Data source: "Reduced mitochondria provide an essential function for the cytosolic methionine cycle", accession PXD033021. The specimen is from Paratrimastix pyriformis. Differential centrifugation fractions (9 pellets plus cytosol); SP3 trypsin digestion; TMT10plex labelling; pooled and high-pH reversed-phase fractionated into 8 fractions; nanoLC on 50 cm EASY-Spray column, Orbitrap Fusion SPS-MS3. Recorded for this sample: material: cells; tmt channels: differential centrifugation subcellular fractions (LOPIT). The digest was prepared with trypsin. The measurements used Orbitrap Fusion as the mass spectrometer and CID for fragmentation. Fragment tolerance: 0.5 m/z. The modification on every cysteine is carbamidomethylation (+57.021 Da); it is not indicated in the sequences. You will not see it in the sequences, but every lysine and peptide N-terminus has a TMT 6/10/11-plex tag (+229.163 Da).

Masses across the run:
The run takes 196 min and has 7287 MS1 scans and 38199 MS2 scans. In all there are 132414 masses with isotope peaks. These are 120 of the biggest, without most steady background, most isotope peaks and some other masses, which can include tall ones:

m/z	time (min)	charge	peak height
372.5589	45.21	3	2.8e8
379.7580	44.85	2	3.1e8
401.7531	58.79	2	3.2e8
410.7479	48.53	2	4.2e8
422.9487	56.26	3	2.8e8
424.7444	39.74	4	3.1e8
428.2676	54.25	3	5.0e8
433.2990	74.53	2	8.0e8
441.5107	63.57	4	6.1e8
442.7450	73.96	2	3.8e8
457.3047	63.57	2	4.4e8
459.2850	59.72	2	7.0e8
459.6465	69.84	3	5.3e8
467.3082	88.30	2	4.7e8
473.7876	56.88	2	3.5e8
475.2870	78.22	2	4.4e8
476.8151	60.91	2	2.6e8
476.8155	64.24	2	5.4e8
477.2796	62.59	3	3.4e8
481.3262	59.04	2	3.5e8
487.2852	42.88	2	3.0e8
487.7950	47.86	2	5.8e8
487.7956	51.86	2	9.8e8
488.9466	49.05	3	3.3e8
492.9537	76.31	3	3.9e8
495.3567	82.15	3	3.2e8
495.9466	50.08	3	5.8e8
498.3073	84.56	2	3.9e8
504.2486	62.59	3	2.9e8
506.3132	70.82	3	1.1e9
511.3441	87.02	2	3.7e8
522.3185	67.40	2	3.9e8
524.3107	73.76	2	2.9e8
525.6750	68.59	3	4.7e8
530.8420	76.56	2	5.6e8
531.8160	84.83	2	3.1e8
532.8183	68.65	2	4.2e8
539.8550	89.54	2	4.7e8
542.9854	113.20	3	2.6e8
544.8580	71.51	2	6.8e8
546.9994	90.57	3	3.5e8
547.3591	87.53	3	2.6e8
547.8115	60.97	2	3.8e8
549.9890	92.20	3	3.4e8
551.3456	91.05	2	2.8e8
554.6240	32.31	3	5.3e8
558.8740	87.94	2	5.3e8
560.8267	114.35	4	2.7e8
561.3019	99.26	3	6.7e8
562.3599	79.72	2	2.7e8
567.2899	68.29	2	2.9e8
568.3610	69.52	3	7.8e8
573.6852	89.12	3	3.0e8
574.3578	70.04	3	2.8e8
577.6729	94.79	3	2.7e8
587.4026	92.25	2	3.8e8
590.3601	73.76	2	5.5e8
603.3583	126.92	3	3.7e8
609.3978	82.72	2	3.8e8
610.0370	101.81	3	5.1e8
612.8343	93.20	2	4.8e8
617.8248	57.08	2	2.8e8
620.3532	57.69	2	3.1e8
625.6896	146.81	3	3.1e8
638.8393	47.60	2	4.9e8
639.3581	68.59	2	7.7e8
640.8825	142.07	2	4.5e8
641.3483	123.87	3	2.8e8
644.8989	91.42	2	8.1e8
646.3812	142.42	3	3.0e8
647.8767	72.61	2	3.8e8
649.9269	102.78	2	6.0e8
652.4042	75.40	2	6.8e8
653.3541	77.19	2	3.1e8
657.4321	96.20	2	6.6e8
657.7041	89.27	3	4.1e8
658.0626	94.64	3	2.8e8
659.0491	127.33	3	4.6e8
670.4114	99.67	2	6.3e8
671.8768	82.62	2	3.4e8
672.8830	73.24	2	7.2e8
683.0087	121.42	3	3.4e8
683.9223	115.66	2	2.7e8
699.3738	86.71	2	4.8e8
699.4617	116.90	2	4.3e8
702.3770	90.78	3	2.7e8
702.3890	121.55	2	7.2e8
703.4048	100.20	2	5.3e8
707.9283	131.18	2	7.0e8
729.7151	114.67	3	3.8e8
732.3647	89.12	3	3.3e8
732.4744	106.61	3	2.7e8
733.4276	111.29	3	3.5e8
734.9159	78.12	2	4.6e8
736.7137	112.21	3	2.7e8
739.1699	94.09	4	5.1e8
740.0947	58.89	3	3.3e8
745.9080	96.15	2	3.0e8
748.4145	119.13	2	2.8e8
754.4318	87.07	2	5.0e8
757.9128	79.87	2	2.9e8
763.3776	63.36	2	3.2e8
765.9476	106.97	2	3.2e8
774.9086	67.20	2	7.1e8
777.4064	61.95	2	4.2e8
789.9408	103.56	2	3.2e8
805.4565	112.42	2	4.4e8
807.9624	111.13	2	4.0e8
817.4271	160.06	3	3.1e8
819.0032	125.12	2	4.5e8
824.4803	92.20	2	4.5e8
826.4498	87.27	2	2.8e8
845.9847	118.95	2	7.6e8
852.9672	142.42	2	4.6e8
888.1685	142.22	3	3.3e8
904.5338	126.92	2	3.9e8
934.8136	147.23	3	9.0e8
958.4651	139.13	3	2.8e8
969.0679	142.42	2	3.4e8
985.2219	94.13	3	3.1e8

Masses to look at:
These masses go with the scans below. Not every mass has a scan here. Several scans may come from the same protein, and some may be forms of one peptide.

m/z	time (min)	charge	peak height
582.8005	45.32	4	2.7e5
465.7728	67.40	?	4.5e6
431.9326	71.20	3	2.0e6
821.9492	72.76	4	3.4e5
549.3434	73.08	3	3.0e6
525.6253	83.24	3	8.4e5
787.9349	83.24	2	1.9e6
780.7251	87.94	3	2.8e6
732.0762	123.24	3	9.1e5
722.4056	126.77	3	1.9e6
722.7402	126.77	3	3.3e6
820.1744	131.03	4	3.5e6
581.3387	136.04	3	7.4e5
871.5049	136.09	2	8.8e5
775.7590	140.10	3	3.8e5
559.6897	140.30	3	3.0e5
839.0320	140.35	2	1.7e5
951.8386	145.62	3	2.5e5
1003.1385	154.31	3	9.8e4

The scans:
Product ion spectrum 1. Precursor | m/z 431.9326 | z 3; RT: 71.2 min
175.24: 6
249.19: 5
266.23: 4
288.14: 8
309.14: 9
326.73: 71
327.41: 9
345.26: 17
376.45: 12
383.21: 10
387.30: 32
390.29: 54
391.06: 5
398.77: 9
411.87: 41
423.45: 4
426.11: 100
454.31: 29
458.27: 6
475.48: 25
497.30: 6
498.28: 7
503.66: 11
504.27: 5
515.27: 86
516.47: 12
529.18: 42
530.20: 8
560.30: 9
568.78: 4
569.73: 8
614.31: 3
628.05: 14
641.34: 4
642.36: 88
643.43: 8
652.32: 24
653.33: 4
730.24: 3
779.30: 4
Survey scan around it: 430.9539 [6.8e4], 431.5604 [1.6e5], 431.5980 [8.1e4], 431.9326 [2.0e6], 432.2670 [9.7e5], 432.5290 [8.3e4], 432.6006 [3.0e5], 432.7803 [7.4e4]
Sequence: DLAIHQVLR
Probability correct: 99%
Annotated peaks: {"288.14": "y2", "326.73": "y5++", "345.26": "b1", "383.21": "y6++", "387.30": "y3", "390.29": "b5++", "426.11": "p-H2O+++", "454.31": "b6++", "458.27": "b2", "475.48": "y8++", "498.28": "y4-NH3", "503.66": "b7++", "515.27": "y4", "516.47": "y4 isotope", "529.18": "b3", "530.20": "b3 isotope", "560.30": "b8++", "642.36": "b4", "643.43": "b4 isotope", "652.32": "y5", "653.33": "y5 isotope", "779.30": "b5"}

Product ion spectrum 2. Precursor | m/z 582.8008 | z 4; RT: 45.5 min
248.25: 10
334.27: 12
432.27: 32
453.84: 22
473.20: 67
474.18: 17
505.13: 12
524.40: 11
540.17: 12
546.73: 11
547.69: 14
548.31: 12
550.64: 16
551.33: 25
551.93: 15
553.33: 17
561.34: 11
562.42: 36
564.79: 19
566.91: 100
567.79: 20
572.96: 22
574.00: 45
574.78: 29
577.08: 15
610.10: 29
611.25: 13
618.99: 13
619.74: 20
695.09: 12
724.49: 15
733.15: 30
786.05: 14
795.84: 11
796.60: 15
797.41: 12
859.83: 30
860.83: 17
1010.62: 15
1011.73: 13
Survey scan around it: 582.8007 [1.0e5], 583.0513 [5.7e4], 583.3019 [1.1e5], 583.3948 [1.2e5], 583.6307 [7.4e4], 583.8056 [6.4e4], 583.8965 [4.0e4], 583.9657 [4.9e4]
Sequence: NPVAM(ox)PDHEGAPAEGHPK
Probability correct: 99%
Annotated peaks: {"334.27": "y4++", "473.20": "y2", "474.18": "y2 isotope", "524.40": "y13+++", "540.17": "b3", "546.73": "y9++", "618.99": "b9++", "786.05": "y13++", "796.60": "y5", "859.83": "b15++ or y14++"}

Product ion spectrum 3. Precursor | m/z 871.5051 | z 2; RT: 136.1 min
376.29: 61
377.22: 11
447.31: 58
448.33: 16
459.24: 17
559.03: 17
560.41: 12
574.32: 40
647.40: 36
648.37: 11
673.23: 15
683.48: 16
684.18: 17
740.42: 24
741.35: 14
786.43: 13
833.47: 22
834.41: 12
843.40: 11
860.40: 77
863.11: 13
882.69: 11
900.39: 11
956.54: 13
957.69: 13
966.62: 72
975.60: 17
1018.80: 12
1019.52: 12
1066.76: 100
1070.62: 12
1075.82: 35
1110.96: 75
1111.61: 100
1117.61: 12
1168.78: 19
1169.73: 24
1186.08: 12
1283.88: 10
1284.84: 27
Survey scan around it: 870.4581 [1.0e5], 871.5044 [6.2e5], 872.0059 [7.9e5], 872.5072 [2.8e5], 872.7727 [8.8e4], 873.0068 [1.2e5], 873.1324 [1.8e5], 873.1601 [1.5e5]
Sequence: TQDVLLGLVDQVGR
Probability correct: 90%
Annotated peaks: {"459.24": "y4 or b2", "574.32": "y5 or b3", "673.23": "y6 or b4", "786.43": "b5 or y7", "843.40": "y8", "956.54": "y9 or b7", "1168.78": "y11 or b9", "1283.88": "y12 or b10"}

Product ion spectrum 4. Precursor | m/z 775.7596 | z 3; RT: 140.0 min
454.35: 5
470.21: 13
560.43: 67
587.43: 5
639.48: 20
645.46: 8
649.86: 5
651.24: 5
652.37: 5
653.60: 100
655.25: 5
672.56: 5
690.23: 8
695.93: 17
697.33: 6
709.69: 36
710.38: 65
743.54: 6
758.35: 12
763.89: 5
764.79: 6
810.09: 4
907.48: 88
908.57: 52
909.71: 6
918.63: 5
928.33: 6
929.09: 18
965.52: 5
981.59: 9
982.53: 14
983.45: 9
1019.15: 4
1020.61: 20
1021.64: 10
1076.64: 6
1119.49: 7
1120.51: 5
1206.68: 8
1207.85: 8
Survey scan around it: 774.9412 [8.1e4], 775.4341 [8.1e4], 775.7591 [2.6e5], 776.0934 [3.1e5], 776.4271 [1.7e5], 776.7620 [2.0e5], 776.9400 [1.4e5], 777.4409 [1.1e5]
Sequence: FIAEYEHWIPLNLPPTR
Probability correct: 98%
Annotated peaks: {"454.35": "y8++", "470.21": "y4", "560.43": "b7++", "653.60": "b8++", "672.56": "y11++", "690.23": "b4", "697.33": "y6", "709.69": "b9++", "758.35": "b10++", "907.48": "y8", "908.57": "y8 isotope", "918.63": "y15++", "982.53": "b6", "983.45": "b6 isotope", "1020.61": "y9", "1021.64": "y9 isotope", "1119.49": "b7", "1120.51": "b7 isotope", "1206.68": "y10"}

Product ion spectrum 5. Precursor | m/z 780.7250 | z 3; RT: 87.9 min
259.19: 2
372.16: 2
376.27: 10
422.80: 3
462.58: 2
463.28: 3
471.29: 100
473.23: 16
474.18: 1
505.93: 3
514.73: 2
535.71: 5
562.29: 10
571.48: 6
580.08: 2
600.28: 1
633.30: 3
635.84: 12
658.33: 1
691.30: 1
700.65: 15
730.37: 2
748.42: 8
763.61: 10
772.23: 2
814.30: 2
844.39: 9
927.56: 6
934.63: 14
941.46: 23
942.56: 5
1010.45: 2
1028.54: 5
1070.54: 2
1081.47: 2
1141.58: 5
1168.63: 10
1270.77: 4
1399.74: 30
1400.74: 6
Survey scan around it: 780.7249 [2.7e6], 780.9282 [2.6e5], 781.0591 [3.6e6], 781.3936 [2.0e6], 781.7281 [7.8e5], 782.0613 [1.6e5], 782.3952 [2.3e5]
Sequence: YDQQYTLEEPPNCPK
Probability correct: 99%
Annotated peaks: {"376.27": "y1", "422.80": "y5++", "471.29": "y6++", "473.23": "y2", "474.18": "y2 isotope", "514.73": "b6++", "535.71": "y7++", "562.29": "b7-H2O++", "571.48": "b7++", "633.30": "y3", "635.84": "b8++", "700.65": "b9++", "730.37": "y4-NH3", "844.39": "y5", "927.56": "b5", "934.63": "b13++", "941.46": "y6", "942.56": "y6 isotope", "1028.54": "b6", "1070.54": "y7", "1141.58": "b7", "1270.77": "b8", "1399.74": "b9", "1400.74": "b9 isotope"}

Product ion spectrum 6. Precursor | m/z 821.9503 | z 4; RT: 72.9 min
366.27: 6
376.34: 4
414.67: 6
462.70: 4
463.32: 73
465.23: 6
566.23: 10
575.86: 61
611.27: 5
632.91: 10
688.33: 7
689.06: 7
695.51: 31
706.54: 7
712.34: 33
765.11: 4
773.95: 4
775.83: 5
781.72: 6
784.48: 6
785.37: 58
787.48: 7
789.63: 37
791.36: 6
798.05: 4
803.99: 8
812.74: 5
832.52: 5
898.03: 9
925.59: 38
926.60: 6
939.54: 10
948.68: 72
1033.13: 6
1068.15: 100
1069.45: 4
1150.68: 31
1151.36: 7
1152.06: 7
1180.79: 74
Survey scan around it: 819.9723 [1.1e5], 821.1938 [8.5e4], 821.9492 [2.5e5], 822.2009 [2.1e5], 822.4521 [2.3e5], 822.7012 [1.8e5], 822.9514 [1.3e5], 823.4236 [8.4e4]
Sequence: QDKEAATPAAQPGATPAAPQPPPEEK
Probability correct: 90%
Annotated peaks: {"366.27": "y4++", "376.34": "y1", "463.32": "y6++", "575.86": "y8++", "695.51": "y11++", "781.72": "y13++", "785.37": "b11++", "898.03": "b14++", "925.59": "y6", "926.60": "y6 isotope", "939.54": "b15-H2O++", "948.68": "b15++", "1068.15": "b18++", "1150.68": "y8", "1180.79": "b20++"}

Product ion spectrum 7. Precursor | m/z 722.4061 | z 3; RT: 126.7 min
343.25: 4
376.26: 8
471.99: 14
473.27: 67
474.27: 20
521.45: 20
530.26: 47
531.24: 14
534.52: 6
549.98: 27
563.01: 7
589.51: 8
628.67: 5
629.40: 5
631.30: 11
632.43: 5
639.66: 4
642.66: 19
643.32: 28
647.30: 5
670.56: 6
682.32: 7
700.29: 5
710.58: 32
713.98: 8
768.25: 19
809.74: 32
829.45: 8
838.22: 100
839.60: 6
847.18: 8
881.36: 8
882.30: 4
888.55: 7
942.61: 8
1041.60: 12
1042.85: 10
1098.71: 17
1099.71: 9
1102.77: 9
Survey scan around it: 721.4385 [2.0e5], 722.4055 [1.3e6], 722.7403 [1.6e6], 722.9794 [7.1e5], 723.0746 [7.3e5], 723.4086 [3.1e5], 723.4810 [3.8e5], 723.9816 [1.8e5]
Sequence: VNASEVIVGWYSTGPK
Probability correct: 99%
Annotated peaks: {"376.26": "y1", "471.99": "b7++", "473.27": "y2", "474.27": "y2 isotope", "521.45": "b8++", "530.26": "y3", "531.24": "y3 isotope", "534.52": "y7++", "549.98": "b9++", "563.01": "y8++", "631.30": "y4", "632.43": "y4 isotope", "643.32": "b10++", "700.29": "y5-H2O", "768.25": "b12++", "809.74": "b13-H2O++", "829.45": "b6", "838.22": "b14-H2O++", "847.18": "b14++", "881.36": "y6", "882.30": "y6 isotope", "942.61": "b7", "1041.60": "b8", "1098.71": "b9", "1099.71": "b9 isotope"}

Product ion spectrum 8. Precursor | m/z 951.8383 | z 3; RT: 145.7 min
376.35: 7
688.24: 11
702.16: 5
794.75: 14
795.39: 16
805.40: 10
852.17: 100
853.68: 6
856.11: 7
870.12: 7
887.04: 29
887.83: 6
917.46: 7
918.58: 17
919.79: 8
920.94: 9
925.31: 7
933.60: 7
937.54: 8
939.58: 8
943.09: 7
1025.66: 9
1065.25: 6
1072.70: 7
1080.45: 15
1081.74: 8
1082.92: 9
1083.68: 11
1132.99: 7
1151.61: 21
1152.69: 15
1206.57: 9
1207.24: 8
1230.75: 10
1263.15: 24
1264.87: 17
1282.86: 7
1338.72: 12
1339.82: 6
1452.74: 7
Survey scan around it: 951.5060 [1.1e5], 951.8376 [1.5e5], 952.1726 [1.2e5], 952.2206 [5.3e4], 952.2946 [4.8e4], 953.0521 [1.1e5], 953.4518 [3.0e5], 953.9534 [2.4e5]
Sequence: AVYNQLFGTDIHLAYNDVFLPGR with an M+1 precursor
Probability correct: 99%
Annotated peaks: {"688.24": "y6", "795.39": "b12++", "805.40": "b5", "887.04": "b14++", "917.46": "y8", "918.58": "b6", "1025.66": "b16++", "1080.45": "y9", "1082.92": "b17++", "1132.99": "b18++", "1151.61": "y10", "1152.69": "y10 isotope", "1206.57": "b9-NH3 or b19++", "1263.15": "b20++", "1264.87": "y11", "1338.72": "b10"}

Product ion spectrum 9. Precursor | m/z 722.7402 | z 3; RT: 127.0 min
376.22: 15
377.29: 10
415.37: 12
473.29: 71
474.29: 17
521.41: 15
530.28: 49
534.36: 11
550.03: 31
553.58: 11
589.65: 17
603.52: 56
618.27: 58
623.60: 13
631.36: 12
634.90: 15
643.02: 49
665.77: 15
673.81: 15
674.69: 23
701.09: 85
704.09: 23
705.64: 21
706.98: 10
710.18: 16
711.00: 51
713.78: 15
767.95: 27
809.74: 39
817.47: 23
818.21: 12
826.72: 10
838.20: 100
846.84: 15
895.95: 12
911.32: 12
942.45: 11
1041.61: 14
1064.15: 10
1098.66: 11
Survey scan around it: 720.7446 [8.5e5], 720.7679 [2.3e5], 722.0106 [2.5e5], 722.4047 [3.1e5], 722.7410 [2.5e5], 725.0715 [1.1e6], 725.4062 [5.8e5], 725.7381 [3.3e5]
Sequence: VNASEVIVGWYSTGPK with an M+1 precursor
Probability correct: 99%
Annotated peaks: {"376.22": "y1", "415.37": "a2 or b6++", "473.29": "y2", "474.29": "y2 isotope", "521.41": "b8++", "530.28": "y3", "534.36": "y7++", "550.03": "b9++", "631.36": "y4", "643.02": "b10++", "767.95": "b12++", "826.72": "y13++", "838.20": "b14-H2O++", "846.84": "b14++", "895.95": "b15++", "942.45": "b7", "1041.61": "b8", "1098.66": "b9"}

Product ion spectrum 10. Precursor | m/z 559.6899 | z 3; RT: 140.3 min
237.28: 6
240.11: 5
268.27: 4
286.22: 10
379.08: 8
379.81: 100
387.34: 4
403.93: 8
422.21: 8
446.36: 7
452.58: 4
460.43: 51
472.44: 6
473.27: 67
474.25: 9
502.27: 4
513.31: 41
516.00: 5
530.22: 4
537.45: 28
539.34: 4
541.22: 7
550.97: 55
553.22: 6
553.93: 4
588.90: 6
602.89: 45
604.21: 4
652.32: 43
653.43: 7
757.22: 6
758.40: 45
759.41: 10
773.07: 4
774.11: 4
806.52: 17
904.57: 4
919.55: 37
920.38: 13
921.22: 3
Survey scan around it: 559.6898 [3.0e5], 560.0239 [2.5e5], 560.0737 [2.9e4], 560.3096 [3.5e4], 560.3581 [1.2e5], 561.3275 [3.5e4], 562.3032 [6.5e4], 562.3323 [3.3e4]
Sequence: LPVIPGLPGMPK
Probability correct: 99%
Annotated peaks: {"237.28": "y2++", "379.81": "y5++", "403.93": "b6++", "422.21": "b2-H2O", "460.43": "b7++", "473.27": "y2", "474.25": "y2 isotope", "513.31": "y8++", "537.45": "b9++", "539.34": "b3", "602.89": "b10++", "604.21": "y3", "652.32": "b4", "653.43": "b4 isotope", "758.40": "y5", "759.41": "y5 isotope", "806.52": "b6", "919.55": "b7", "920.38": "b7 isotope"}

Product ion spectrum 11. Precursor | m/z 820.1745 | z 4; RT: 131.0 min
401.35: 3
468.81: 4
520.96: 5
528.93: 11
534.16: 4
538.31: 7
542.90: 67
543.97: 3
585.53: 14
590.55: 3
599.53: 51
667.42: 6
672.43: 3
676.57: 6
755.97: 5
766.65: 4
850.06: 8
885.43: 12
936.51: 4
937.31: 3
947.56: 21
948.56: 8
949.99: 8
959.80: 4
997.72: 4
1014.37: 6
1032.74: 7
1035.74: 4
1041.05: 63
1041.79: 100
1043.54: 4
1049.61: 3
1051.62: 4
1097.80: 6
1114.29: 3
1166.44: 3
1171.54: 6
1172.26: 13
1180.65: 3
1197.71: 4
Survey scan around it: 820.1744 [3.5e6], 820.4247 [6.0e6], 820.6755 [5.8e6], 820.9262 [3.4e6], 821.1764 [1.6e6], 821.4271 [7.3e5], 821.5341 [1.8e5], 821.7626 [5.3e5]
Sequence: LVETFQHIPSEMGAQEAEDIGVEHLLR
Probability correct: 99%
Annotated peaks: {"401.35": "y3", "468.81": "y8++", "538.31": "y4", "542.90": "b7++", "599.53": "b8++", "667.42": "y5", "672.43": "b4", "755.97": "b11++", "850.06": "b13++", "885.43": "b14++", "936.51": "y8", "937.31": "y8 isotope", "947.56": "b6", "948.56": "b6 isotope", "1041.05": "y19++", "1049.61": "b17++", "1051.62": "y9", "1097.80": "y20++", "1114.29": "b18++", "1171.54": "b19++", "1197.71": "b8"}

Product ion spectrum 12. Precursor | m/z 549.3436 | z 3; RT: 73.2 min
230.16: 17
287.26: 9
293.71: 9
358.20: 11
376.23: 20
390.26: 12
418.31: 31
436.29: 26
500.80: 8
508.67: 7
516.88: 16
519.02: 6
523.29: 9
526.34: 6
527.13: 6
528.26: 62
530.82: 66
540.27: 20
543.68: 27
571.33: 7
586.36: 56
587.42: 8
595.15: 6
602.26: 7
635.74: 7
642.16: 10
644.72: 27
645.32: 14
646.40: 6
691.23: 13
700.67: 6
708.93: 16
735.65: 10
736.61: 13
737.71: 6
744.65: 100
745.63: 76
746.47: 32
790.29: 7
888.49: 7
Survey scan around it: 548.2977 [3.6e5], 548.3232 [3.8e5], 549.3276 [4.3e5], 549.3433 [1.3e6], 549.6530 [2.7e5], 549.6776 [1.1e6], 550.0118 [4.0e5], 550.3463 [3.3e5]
Sequence: QVSFVNRPLK
Probability correct: 99%
Annotated peaks: {"293.71": "y3++", "358.20": "b1", "376.23": "y1", "526.34": "b3-H2O", "530.82": "b7++", "586.36": "y3", "587.42": "y3 isotope", "644.72": "y9++", "691.23": "b4", "790.29": "b5"}

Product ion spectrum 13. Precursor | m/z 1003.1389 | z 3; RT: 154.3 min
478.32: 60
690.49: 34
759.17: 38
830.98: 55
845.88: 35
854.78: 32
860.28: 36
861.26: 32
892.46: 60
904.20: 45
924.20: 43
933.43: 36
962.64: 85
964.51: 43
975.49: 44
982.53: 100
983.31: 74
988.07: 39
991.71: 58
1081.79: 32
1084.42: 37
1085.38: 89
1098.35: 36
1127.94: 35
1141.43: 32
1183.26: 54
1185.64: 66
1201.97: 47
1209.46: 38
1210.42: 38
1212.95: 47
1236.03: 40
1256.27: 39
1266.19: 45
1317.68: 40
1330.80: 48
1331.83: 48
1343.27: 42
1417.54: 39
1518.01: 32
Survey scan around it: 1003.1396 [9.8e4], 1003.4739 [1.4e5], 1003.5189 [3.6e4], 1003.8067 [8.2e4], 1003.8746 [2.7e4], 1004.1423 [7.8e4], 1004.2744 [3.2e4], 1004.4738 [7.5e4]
Sequence: AVPFEENDDGSTWFVDTNYITAMR
Probability correct: 90%
Annotated peaks: {"478.32": "y4", "759.17": "y12++", "904.20": "b14-H2O++", "962.64": "b15++", "1084.42": "y9", "1127.94": "b18++", "1209.46": "b19++", "1256.27": "y21++", "1330.80": "y11", "1331.83": "y11 isotope", "1417.54": "b23++"}

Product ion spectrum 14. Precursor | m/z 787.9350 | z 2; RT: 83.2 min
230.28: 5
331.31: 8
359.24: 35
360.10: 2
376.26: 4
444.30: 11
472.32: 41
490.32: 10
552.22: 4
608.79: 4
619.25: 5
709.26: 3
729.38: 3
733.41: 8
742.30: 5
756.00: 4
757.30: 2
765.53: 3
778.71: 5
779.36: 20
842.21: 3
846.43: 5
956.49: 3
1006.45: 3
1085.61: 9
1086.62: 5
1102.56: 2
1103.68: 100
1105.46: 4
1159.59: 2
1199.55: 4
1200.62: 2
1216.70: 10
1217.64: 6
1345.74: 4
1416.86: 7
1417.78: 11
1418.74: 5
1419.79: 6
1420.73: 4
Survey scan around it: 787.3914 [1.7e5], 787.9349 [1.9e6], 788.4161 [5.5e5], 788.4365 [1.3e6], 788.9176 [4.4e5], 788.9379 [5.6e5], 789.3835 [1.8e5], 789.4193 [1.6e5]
Sequence: EIPCLNENK
Probability correct: 99%
Annotated peaks: {"331.31": "a1", "359.24": "b1", "360.10": "b1 isotope", "376.26": "y1", "444.30": "a2", "472.32": "b2", "490.32": "y2", "608.79": "y8++", "619.25": "y3", "729.38": "b4", "733.41": "y4", "846.43": "y5", "956.49": "b6", "1006.45": "y6", "1085.61": "b7 or y7-H2O", "1103.68": "y7", "1199.55": "b8", "1200.62": "b8 isotope", "1216.70": "y8", "1217.64": "y8 isotope"}

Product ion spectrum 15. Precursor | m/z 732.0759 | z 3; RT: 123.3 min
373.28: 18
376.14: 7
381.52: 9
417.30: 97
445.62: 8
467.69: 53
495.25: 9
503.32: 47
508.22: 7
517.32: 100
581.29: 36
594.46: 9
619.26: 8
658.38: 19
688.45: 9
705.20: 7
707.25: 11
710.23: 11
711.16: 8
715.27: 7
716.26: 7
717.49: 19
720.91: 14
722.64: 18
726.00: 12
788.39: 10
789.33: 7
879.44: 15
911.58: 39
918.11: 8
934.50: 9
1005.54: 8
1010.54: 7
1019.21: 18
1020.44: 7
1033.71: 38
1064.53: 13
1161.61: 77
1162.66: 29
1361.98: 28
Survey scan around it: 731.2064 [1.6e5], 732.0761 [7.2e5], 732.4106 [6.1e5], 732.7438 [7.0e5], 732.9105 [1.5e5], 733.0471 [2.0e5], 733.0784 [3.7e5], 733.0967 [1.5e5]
Sequence: KMDTVPGQFLMDVVR
Probability correct: 99%
Annotated peaks: {"373.28": "y3", "417.30": "b3++", "467.69": "b4++", "495.25": "y8-H2O++", "517.32": "b5++", "581.29": "y10++", "594.46": "b7++", "619.26": "y5", "658.38": "b8++", "715.27": "y6-NH3", "726.00": "p-H2O+++", "788.39": "b10++", "879.44": "y7", "911.58": "b12++", "934.50": "b4", "1005.54": "a5", "1010.54": "b14++", "1033.71": "b5", "1064.53": "y9", "1161.61": "y10", "1162.66": "y10 isotope"}

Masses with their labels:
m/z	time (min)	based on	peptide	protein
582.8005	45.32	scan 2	NPVAM(ox)PDHEGAPAEGHPK	DOCK family protein (A0ABQ8UEL1)
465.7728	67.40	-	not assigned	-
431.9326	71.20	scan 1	DLAIHQVLR	26S proteasome non-ATPase regulatory subunit 7 B (A0ABQ8UIJ9)
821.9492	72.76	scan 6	QDKEAATPAAQPGATPAAPQPPPEEK	26S proteasome non-ATPase regulatory subunit 7 B (A0ABQ8UIJ9)
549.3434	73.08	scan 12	QVSFVNRPLK	DOCK family protein (A0ABQ8UEL1)
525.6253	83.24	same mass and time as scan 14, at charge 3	EIPCLNENK	DOCK family protein (A0ABQ8UEL1)
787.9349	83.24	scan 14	EIPCLNENK	DOCK family protein (A0ABQ8UEL1)
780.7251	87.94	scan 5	YDQQYTLEEPPNCPK	DOCK family protein (A0ABQ8UEL1)
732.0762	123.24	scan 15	KMDTVPGQFLMDVVR	DOCK family protein (A0ABQ8UEL1)
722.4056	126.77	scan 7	VNASEVIVGWYSTGPK	26S proteasome non-ATPase regulatory subunit 7 B (A0ABQ8UIJ9)
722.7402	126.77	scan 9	VNASEVIVGWYSTGPK with an M+1 precursor	26S proteasome non-ATPase regulatory subunit 7 B (A0ABQ8UIJ9)
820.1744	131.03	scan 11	LVETFQHIPSEMGAQEAEDIGVEHLLR	26S proteasome non-ATPase regulatory subunit 7 B (A0ABQ8UIJ9)
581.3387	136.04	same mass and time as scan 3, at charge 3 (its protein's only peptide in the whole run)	TQDVLLGLVDQVGR	Uncharacterized protein (A0ABQ8UP38) (rests on one peptide)
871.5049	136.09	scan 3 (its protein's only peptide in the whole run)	TQDVLLGLVDQVGR	Uncharacterized protein (A0ABQ8UP38) (rests on one peptide)
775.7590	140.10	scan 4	FIAEYEHWIPLNLPPTR	DOCK family protein (A0ABQ8UEL1)
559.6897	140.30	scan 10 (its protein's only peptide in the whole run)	LPVIPGLPGMPK	Uncharacterized protein (A0ABQ8U9M9) (rests on one peptide)
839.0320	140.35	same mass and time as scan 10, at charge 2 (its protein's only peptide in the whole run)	LPVIPGLPGMPK	Uncharacterized protein (A0ABQ8U9M9) (rests on one peptide)
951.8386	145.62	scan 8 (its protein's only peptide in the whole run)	AVYNQLFGTDIHLAYNDVFLPGR with an M+1 precursor	Uncharacterized protein (A0ABQ8U9M9) (rests on one peptide)
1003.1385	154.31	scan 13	AVPFEENDDGSTWFVDTNYITAMR	26S proteasome non-ATPase regulatory subunit 7 B (A0ABQ8UIJ9)

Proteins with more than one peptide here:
- Scans 1, 6, 7, 9, 11 and 13: 5 peptides of 26S proteasome non-ATPase regulatory subunit 7 B (PAPYR_5107, A0ABQ8UIJ9). These scans cover residues 81-104, 110-125, 130-138, 176-202 and 349-374 of its 377 residues.
- Scans 2, 4, 5, 12, 14 and 15: 6 peptides of DOCK family protein (PAPYR_8545, A0ABQ8UEL1). These scans cover residues 27-44, 77-91, 161-170, 320-334, 943-951 and 963-979 of its 1023 residues.
- Scans 8 and 10: 2 peptides of Uncharacterized protein (PAPYR_8865, A0ABQ8U9M9). These scans cover residues 187-209 and 521-532 of its 918 residues.